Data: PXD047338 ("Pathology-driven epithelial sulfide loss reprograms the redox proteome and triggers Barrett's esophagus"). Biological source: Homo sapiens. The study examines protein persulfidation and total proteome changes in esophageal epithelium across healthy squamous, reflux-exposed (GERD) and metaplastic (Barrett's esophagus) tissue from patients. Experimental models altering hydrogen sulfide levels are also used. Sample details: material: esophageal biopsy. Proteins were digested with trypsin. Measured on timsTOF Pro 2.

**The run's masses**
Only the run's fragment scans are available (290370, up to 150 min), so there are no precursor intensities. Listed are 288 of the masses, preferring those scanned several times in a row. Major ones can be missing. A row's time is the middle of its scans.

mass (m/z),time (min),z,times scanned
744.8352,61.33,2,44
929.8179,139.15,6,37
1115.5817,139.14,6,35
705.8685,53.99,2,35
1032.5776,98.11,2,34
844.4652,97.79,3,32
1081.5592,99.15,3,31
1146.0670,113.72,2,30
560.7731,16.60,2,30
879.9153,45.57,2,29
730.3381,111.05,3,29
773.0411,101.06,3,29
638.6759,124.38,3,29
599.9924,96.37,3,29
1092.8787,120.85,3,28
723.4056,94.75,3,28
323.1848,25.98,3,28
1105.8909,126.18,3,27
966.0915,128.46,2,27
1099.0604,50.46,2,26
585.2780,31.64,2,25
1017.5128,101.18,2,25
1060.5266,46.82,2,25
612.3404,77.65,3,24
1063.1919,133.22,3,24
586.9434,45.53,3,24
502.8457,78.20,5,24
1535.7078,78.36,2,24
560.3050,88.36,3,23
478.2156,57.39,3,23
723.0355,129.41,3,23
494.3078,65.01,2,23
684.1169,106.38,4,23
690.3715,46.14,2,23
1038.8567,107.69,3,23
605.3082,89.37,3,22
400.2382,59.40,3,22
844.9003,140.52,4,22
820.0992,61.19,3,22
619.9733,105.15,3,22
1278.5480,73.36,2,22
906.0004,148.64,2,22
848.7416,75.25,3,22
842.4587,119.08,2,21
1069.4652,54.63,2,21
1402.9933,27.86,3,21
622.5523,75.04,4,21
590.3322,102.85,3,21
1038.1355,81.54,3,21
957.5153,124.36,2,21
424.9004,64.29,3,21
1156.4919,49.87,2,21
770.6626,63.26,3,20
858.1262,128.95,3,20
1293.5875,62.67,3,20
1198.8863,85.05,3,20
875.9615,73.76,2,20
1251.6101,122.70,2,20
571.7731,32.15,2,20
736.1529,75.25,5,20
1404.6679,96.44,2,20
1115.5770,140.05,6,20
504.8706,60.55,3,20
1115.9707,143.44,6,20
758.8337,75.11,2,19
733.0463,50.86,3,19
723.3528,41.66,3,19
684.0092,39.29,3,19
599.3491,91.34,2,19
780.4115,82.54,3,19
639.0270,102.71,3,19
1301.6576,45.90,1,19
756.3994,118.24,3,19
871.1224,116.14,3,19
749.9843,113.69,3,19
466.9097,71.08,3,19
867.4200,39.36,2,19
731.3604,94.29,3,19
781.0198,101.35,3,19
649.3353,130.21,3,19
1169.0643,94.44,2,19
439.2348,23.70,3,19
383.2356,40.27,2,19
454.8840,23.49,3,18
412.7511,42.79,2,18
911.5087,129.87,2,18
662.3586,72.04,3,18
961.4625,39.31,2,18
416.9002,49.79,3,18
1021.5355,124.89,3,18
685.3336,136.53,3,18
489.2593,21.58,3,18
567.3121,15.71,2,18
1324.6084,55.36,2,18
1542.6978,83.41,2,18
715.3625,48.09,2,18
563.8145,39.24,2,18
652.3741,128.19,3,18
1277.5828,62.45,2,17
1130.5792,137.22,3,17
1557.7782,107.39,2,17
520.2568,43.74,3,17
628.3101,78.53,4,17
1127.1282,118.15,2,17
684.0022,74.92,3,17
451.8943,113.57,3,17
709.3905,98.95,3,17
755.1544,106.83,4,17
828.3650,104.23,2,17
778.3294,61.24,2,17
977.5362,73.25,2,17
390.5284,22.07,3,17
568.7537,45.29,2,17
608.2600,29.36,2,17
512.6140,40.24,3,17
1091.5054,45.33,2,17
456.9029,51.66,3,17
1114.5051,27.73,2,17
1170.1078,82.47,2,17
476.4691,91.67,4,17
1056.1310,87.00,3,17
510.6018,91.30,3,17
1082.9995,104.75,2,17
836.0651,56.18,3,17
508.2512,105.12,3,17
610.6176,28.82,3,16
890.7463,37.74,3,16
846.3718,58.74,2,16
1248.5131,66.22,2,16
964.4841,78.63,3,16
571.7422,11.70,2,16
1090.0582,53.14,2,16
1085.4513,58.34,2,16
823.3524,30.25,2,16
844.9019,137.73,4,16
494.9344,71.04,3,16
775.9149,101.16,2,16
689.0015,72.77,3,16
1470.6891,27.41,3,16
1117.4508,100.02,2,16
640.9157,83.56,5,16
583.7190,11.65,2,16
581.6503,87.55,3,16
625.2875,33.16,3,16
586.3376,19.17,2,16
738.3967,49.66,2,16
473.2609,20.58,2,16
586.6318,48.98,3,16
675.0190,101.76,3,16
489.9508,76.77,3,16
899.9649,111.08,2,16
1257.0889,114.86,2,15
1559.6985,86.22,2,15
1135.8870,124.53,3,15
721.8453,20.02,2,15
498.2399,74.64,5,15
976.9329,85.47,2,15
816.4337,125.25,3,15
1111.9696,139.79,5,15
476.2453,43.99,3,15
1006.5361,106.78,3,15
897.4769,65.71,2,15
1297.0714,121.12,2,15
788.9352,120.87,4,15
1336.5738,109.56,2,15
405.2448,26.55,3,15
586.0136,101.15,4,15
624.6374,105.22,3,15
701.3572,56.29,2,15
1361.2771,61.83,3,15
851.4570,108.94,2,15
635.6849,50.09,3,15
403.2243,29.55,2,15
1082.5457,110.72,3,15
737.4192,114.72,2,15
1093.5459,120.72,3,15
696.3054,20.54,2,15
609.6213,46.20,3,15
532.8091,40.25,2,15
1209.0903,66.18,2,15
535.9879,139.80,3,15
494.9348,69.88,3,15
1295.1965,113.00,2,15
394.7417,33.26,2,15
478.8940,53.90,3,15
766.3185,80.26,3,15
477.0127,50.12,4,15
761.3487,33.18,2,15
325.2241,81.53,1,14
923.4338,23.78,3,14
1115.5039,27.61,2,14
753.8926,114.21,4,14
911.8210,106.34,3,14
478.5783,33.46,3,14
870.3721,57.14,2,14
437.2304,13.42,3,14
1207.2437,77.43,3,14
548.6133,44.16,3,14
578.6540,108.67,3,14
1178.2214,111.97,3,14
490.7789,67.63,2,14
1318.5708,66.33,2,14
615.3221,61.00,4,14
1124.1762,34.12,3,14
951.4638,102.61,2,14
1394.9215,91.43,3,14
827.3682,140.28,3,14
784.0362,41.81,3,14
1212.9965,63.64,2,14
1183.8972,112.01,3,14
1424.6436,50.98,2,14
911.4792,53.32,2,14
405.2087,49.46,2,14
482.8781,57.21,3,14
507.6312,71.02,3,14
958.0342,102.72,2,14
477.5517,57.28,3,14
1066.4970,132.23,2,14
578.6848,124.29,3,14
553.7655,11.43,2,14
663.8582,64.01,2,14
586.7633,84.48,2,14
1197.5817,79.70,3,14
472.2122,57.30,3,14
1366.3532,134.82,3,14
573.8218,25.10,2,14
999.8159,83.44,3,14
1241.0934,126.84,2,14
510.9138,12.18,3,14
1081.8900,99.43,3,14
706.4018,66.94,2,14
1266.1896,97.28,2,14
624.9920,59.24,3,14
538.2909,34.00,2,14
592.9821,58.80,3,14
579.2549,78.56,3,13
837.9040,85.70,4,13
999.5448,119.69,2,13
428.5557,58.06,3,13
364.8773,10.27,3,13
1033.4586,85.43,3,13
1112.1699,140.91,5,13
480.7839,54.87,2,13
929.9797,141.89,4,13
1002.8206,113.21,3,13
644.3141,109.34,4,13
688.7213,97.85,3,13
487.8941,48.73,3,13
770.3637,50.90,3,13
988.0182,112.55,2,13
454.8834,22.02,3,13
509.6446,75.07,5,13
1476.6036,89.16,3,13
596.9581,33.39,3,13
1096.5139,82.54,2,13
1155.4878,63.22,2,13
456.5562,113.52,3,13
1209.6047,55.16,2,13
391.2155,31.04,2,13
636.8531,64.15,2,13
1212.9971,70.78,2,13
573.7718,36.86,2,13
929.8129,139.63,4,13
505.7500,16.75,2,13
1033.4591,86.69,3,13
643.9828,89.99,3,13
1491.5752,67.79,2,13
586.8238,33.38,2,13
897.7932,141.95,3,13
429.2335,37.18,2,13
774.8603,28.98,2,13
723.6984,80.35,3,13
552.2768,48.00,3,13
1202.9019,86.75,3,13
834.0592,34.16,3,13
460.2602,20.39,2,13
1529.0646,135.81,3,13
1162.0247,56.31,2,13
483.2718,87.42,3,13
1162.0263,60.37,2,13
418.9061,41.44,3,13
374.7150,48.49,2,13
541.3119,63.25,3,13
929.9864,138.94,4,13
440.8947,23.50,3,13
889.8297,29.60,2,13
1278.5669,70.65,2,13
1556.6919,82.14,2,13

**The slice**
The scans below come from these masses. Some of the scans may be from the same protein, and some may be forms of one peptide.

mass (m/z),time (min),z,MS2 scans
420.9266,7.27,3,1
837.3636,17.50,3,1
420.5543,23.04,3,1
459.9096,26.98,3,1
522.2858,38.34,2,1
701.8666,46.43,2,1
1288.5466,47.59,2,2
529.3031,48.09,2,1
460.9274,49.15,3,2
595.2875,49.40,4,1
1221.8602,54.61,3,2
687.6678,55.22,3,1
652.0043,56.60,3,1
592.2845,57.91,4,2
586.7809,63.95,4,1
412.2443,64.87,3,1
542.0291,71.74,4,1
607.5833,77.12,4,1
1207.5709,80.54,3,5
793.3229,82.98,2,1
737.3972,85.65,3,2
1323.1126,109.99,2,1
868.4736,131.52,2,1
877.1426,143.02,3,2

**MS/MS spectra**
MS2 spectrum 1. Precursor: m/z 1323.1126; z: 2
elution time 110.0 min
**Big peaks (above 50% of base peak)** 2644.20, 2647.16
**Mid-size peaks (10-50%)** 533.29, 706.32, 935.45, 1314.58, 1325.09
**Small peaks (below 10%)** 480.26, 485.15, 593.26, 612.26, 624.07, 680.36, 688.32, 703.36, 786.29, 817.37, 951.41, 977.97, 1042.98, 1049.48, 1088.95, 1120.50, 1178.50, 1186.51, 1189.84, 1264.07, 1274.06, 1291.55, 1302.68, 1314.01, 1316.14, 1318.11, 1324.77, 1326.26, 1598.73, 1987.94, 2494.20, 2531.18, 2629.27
Assignment: NYSEVIEVDESDVEEDIFPTTSK - good
What each peak is:
y5 533.29
b5 593.26
y6 680.36
b6-H2O 688.32
b7-H2O 817.37
b9 1049.48
b10 1178.50
prec-NH3++ 1314.58
y22 2531.18

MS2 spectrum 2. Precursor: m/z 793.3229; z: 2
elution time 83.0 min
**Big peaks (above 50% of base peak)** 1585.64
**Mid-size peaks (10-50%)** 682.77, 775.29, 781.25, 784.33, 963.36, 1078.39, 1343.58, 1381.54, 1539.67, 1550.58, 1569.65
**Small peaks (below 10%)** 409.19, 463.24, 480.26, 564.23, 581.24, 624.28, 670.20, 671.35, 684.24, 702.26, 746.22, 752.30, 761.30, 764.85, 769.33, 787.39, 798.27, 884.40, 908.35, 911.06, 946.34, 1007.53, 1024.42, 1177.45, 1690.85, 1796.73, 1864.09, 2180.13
Assignment: GFGFVDFNSEEDAK, carrying an aluminium ion in place of three protons (+23.958 Da) at an undetermined site - tentative
What each peak is:
b4 409.19
y12-NH3++ 682.77
y6-H2O 684.24
y7-H2O 798.27
b8 884.40
y8-NH3 946.34
y8 963.36
y9 1078.39
y10 1177.45
y12 1381.54

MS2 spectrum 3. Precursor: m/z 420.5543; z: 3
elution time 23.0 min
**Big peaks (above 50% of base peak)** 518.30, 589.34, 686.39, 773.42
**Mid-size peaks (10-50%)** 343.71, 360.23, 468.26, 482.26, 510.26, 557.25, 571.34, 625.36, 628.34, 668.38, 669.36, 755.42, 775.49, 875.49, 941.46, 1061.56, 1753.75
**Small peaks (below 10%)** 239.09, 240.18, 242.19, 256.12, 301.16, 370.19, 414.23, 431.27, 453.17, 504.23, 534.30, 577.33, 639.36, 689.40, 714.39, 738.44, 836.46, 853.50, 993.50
Assignment: WNSVSPASAGKR - firm
What each peak is:
y3 360.23
y4 431.27
y5 518.30
y6 589.34
y7-H2O 668.38
y7-NH3 669.36
y7 686.39
y8-H2O 755.42
y8 773.42

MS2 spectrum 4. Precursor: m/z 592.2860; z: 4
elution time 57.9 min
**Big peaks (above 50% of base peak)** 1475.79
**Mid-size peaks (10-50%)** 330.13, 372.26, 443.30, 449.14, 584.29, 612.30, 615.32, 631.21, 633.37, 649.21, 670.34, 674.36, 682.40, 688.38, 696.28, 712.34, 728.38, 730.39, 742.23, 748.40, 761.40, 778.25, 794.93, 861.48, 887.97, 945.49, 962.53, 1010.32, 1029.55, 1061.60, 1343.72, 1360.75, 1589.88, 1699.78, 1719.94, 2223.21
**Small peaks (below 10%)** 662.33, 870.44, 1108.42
Assignment: EAM[Oxidation]EDGEIDGNKVTLDW[Trp->Kynurenin]AKPK - good
What each peak is:
y3 372.26
y4 443.30
b6-H2O 631.21
y5 633.37
b6 649.21
y6-H2O 730.39
y6 748.40
b7 778.25
y14++ 794.93
y7 861.48
y16++ 887.97
y17++ 945.49
y8 962.53
y9 1061.60
y12-NH3 1343.72
y12 1360.75
y13 1475.79

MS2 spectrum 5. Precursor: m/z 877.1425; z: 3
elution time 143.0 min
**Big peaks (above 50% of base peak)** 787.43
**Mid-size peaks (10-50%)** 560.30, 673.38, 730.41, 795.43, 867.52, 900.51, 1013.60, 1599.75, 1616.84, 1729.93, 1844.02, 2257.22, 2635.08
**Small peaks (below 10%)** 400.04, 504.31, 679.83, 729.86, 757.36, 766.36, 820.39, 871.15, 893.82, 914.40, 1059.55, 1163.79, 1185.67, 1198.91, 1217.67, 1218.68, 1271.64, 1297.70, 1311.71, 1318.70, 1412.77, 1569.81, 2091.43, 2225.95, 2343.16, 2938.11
Assignment: GKLIAVIGDEDTVTGFLLGGIGELNK - good
What each peak is:
y5 560.30
y6 673.38
y7 730.41
y8 787.43
b9 867.52
prec-H2O+++ 871.15
y9 900.51
y10 1013.60
y12 1217.67
y12 isotope 1218.68
b13 1311.71
b14 1412.77
b16 1616.84
b17 1729.93

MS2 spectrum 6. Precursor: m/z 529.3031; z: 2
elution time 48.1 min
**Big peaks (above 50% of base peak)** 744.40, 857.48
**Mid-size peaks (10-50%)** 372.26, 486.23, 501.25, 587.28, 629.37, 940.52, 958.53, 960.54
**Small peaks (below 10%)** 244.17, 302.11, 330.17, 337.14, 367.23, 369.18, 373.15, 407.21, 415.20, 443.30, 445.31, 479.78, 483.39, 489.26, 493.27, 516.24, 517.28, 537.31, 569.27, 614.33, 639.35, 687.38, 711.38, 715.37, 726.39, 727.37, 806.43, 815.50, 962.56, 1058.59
Assignment: VTLDWAKPK - firm
What each peak is:
internal TLD 330.17
y3 372.26
internal LDW 415.20
y4 443.30
internal LDWA 486.23
internal DWAK 501.25
internal TLDW 516.24
y5 629.37
y6-H2O 726.39
y6-NH3 727.37
y6 744.40
y7 857.48
y8-H2O 940.52
y8 958.53

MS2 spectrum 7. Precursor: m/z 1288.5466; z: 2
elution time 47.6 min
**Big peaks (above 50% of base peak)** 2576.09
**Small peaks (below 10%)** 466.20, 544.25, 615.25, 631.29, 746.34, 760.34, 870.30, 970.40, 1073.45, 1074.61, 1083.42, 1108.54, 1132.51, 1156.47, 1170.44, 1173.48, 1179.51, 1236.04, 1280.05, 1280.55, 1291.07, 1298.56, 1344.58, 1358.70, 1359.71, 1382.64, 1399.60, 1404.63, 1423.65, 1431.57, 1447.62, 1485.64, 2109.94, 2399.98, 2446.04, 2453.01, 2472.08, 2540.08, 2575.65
Assignment: DLSEVSETTESTDVKDSSEASDSAS - good
What each peak is:
b5 544.25
b6 631.29
b7 760.34
b10-H2O 1073.45
y11 1083.42
b24++ 1236.04
prec-NH3++ 1280.05
prec-NH3++ isotope 1280.55
y15 1485.64
b23 2399.98
b24-H2O 2453.01

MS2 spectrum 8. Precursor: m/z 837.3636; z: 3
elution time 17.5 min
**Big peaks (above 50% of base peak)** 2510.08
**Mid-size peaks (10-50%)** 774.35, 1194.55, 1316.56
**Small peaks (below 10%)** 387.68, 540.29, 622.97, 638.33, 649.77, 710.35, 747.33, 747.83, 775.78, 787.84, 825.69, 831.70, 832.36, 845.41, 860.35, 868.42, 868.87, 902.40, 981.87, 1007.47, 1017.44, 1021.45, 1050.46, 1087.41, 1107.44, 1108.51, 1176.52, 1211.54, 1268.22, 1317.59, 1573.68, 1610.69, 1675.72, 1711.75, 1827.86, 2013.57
Assignment: not identified

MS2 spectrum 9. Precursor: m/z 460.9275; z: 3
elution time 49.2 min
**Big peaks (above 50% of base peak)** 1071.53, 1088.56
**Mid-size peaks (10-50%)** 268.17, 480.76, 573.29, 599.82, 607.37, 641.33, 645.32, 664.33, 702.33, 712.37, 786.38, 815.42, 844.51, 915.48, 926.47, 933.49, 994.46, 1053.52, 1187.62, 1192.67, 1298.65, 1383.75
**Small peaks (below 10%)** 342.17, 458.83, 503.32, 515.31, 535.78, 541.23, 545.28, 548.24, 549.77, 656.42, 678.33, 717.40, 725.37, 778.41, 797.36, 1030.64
Assignment: TSYGKDLIKDLK - good
What each peak is:
y4 503.32
y9++ 515.31
y7 844.51

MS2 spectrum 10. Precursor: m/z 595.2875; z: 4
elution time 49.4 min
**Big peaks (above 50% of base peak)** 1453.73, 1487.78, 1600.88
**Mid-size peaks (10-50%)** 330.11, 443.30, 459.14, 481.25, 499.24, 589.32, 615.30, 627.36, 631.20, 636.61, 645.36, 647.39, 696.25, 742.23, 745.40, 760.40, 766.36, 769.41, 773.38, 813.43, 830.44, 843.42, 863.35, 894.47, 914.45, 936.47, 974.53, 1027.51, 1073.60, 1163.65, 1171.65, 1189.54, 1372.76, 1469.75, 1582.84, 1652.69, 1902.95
Assignment: EAM[Oxidation]EDGEIDGNKVTLDW[Oxidation]AKPK - tentative
What each peak is:
b3-H2O 330.11
y4 443.30
b6-H2O 631.20
y5 645.36
y6 760.40
y8 974.53
y9 1073.60
y12 1372.76
y13-H2O 1469.75
y13 1487.78
y14-H2O 1582.84
y14 1600.88

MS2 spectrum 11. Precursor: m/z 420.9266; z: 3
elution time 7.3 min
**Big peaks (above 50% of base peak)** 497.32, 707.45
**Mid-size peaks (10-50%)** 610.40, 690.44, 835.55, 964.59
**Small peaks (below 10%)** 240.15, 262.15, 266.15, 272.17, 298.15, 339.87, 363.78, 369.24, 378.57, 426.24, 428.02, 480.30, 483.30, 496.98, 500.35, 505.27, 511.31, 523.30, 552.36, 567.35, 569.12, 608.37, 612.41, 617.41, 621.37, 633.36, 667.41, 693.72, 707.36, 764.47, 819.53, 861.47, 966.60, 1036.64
Assignment: KPAEKPLPKPR - firm
What each peak is:
y2 272.17
y4-NH3 480.30
y4 497.32
y5 610.40
b6-H2O 633.36
y6-NH3 690.44
y6 707.45
b7 764.47
y7 835.55
y8 964.59

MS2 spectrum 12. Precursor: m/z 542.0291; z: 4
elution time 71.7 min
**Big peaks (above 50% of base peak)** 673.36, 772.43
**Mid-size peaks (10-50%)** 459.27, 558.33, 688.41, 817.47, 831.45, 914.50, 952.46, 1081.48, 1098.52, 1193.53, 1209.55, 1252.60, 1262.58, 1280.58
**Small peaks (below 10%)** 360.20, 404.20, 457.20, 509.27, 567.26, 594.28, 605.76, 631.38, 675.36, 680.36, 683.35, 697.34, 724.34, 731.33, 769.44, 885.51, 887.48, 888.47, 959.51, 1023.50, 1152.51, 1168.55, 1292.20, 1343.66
Assignment: KAM[Oxidation]KGFGTDEQAIVDVVANR - good
What each peak is:
y3 360.20
y4 459.27
y5 558.33
y6 673.36
b13++ 697.34
y7 772.43
y8 885.51
b9 952.46
b10 1081.48
b11 1209.55
a12 1252.60
b12-H2O 1262.58
b12 1280.58

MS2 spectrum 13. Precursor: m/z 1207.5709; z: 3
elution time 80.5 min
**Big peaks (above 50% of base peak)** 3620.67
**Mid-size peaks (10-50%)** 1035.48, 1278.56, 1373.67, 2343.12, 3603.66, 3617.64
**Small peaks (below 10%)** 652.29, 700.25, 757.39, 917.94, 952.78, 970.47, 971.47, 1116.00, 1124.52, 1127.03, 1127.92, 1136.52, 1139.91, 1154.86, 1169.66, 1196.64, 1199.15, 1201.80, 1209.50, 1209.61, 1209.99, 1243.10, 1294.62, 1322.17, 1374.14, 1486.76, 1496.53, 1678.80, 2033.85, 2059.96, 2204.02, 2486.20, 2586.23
Assignment: HQQEQEAEGVAAPADPEM[Oxidation]VTLPLQPSSTM[Oxidation]GQVGR - tentative
What each peak is:
y10 1035.48
b21-NH3++ 1116.00
b21++ 1124.52
y24++ 1243.10
b12 1278.56
y13 1373.67
y14 1486.76
b19 2033.85
y22 2343.12
b24 2586.23
prec 3620.67

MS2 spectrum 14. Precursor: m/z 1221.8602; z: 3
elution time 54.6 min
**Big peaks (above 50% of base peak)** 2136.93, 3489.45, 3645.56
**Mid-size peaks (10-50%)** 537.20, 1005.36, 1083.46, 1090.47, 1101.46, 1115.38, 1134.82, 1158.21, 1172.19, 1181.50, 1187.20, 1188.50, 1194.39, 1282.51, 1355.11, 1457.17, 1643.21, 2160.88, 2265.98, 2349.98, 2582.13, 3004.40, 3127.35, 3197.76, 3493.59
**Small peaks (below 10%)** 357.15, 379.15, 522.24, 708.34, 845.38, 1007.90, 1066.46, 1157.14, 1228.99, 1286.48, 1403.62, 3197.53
Assignment: GLAAEDSGGDSKDLSEVSETTESTDVKDSSEASDSAS - tentative
What each peak is:
y4 379.15
y20-H2O++ 1007.90
y21++ 1066.46
b27++ 1355.11
b15 1403.62
b33++ 1643.21
b23 2265.98
b24-NH3 2349.98
b31 3127.35

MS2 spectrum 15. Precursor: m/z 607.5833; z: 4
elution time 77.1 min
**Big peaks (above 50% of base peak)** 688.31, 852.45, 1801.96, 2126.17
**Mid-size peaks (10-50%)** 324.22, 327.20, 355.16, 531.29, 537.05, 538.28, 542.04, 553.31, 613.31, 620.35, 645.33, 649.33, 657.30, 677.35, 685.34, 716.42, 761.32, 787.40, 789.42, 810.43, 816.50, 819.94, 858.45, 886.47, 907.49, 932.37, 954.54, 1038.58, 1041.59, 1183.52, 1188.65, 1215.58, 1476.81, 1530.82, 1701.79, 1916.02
Assignment: SNTPILVDGKDVM[Oxidation]PEVNKVLDK - tentative
What each peak is:
b13-NH3++ 685.34
y6 716.42
y9 1041.59
y10 1188.65
y13 1530.82
y16 1801.96

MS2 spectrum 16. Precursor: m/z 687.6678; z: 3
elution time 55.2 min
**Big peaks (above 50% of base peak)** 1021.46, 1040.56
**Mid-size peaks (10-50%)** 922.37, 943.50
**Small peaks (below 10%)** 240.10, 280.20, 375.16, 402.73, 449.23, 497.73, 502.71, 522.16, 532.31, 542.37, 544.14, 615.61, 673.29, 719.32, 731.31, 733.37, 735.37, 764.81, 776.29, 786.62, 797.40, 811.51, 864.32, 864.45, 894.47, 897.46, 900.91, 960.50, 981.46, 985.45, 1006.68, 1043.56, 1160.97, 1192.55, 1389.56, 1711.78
Assignment: SDSDKSSSQVPPILQETDK - tentative
What each peak is:
b10-NH3++ 502.71
y6 733.37
b8-H2O 776.29
b9 922.37
y8 943.50
b10 1021.46
y9 1040.56

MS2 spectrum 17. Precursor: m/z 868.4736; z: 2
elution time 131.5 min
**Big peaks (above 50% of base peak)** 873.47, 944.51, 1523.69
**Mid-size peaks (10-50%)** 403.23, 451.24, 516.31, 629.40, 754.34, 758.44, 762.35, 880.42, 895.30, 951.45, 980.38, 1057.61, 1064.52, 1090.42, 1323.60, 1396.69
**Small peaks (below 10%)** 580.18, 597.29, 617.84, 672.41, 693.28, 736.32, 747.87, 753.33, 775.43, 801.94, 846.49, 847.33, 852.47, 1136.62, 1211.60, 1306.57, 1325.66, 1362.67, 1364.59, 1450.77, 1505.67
Assignment: ILLANFLAQTEALM[Dioxidation]R - speculative
What each peak is:
y3 451.24
y10-H2O++ 597.29
b6 672.41
y7 880.42
y8 951.45
y10 1211.60
y11 1325.66
y12 1396.69

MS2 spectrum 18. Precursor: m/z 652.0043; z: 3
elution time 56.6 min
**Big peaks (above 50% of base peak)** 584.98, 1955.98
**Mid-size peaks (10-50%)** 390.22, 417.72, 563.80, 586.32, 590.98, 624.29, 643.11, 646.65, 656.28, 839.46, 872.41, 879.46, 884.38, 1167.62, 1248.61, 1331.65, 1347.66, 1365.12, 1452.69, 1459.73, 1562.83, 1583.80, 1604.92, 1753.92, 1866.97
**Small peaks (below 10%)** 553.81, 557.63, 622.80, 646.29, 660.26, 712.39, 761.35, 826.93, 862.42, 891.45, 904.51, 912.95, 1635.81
Assignment: unidentified

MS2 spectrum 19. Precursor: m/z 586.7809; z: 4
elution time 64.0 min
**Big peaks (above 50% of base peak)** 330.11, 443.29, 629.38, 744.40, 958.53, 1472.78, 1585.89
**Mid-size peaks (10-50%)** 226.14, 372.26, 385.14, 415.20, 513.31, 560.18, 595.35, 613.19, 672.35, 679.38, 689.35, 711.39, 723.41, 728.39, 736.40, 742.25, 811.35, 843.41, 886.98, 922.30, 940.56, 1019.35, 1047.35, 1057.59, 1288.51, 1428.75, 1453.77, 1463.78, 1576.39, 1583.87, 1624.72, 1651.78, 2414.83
Assignment: [Glu->pyro-Glu]-EAM[Oxidation]EDGEIDGNKVTLDWAKPK - speculative
What each peak is:
b3 330.11
y3 372.26
internal LDW 415.20
y4 443.29
b6-H2O 613.19
y5 629.38
y18+++ 672.35
y13++ 736.40
y6 744.40
y8 958.53
y9 1057.59
y13-H2O 1453.77

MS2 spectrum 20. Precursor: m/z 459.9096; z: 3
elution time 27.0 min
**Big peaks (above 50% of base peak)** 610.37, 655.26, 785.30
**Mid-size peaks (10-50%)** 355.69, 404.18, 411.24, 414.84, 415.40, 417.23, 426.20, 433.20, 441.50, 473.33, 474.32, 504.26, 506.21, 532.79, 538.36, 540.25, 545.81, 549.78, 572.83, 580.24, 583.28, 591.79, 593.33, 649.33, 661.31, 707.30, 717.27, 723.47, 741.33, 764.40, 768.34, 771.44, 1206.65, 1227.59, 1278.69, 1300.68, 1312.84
Assignment: unknown

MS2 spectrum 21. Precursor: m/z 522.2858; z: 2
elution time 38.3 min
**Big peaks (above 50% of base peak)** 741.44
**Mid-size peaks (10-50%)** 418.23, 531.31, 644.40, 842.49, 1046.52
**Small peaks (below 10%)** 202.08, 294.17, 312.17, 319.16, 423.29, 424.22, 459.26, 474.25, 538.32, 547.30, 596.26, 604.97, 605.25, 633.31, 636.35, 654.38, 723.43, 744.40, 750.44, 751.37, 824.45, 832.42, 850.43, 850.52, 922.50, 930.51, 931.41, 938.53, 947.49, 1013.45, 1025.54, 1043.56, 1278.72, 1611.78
Assignment: SNTPILVDGK - firm
What each peak is:
b2 202.08
y3 319.16
y4 418.23
internal PILV 423.29
y5 531.31
internal PILVD 538.32
y6 644.40
y7-H2O 723.43
y7 741.44
y8 842.49
y9-H2O 938.53

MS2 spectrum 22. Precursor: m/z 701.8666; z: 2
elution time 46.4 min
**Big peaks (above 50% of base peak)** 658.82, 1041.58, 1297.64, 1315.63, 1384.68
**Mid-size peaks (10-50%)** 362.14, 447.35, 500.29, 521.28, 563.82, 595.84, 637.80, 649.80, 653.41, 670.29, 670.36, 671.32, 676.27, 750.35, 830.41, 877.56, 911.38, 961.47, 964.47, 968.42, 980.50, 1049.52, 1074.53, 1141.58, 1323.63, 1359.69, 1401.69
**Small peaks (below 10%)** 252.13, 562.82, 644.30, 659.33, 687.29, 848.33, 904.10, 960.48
Assignment: DVM[Oxidation]PEVNKVLDK - good
What each peak is:
b3 362.14
b6 687.29
y9 1041.58
b10 1141.58

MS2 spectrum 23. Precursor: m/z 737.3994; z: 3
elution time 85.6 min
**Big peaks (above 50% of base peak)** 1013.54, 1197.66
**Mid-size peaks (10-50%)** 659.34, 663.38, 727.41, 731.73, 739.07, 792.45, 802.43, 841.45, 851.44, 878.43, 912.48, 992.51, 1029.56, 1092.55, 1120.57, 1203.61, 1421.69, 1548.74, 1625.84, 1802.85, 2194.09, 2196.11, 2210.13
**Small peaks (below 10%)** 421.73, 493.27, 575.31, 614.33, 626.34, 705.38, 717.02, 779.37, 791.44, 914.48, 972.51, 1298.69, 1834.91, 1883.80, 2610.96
Assignment: TRTPASINATPANINLADLTR - good
What each peak is:
y5 575.31
b6 614.33
b7 727.41
prec-NH3+++ 731.73
y7 802.43
b8 841.45
b9 912.48
b10 1013.54
y9 1029.56
y11 1197.66
y12 1298.69

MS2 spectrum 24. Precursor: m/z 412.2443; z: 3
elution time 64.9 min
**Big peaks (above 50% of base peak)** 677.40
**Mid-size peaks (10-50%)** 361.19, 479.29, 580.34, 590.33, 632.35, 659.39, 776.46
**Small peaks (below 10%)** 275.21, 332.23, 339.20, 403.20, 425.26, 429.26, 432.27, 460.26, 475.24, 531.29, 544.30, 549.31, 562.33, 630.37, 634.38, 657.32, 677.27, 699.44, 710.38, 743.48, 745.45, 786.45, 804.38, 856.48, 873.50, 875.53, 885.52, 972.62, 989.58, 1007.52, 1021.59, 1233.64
Assignment: MVIITTKSVSR - tentative
What each peak is:
y6++ 339.20
b6 659.39
y6 677.40
Looks chimeric with: FVNVVPTFGKK (3+), giving y2 275.21, y3 332.23, b3 361.19, b4 460.26, y5 580.34, y7 776.46, y9 989.58

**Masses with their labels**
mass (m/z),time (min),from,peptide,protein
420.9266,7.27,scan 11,KPAEKPLPKPR,HDGFL2
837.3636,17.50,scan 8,no label,-
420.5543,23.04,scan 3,WNSVSPASAGKR,MTDH
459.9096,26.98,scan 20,no label,-
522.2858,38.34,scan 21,SNTPILVDGK,GPI
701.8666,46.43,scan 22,DVM[Oxidation]PEVNKVLDK,GPI
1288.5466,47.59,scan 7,DLSEVSETTESTDVKDSSEASDSAS,NAA10
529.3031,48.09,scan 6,VTLDWAKPK,NCL
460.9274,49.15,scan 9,TSYGKDLIKDLK,ANXA7
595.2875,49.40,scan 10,EAM[Oxidation]EDGEIDGNKVTLDW[Oxidation]AKPK (only a guess),"NCL, if the peptide is right"
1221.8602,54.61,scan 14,GLAAEDSGGDSKDLSEVSETTESTDVKDSSEASDSAS (uncertain),"NAA10, if the peptide is right"
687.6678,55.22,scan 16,SDSDKSSSQVPPILQETDK (uncertain),"MTDH, if the peptide is right"
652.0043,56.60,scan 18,no label,-
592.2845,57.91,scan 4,EAM[Oxidation]EDGEIDGNKVTLDW[Trp->Kynurenin]AKPK,NCL
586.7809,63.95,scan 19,[Glu->pyro-Glu]-EAM[Oxidation]EDGEIDGNKVTLDWAKPK (only a guess),"NCL, if the peptide is right"
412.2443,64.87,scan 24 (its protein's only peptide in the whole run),MVIITTKSVSR (uncertain),"CXCL14, if the peptide is right (rests on one peptide)"
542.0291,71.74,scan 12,KAM[Oxidation]KGFGTDEQAIVDVVANR,ANXA7
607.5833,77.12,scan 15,SNTPILVDGKDVM[Oxidation]PEVNKVLDK (uncertain),"GPI, if the peptide is right"
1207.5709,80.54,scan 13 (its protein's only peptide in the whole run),HQQEQEAEGVAAPADPEM[Oxidation]VTLPLQPSSTM[Oxidation]GQVGR (uncertain),"BAK1, if the peptide is right (rests on one peptide)"
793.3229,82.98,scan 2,GFGFVDFNSEEDAK with an aluminium ion in place of three protons (+23.958 Da); the site is not settled (only a guess),"NCL, if the peptide is right"
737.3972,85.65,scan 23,TRTPASINATPANINLADLTR,SUPT6H
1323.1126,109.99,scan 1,NYSEVIEVDESDVEEDIFPTTSK,MRE11
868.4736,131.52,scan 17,ILLANFLAQTEALM[Dioxidation]R (only a guess),"GPI, if the peptide is right"
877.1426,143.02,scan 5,GKLIAVIGDEDTVTGFLLGGIGELNK,ATP6V1F

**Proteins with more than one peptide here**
- Scans 4 and 6: 2 peptides of Nucleolin (NCL, P19338). These scans cover residues 628-648 of its 710 residues. Scans 2, 10 and 19 may belong here too.
- Scans 9 and 12: 2 peptides of Annexin A7 (ANXA7, P20073). These scans cover residues 196-215 and 229-240 of its 488 residues.
- Scans 21 and 22: 2 peptides of Glucose-6-phosphate isomerase (GPI, P06744). These scans cover residues 107-128 of its 558 residues. Scans 15 and 17 may belong here too.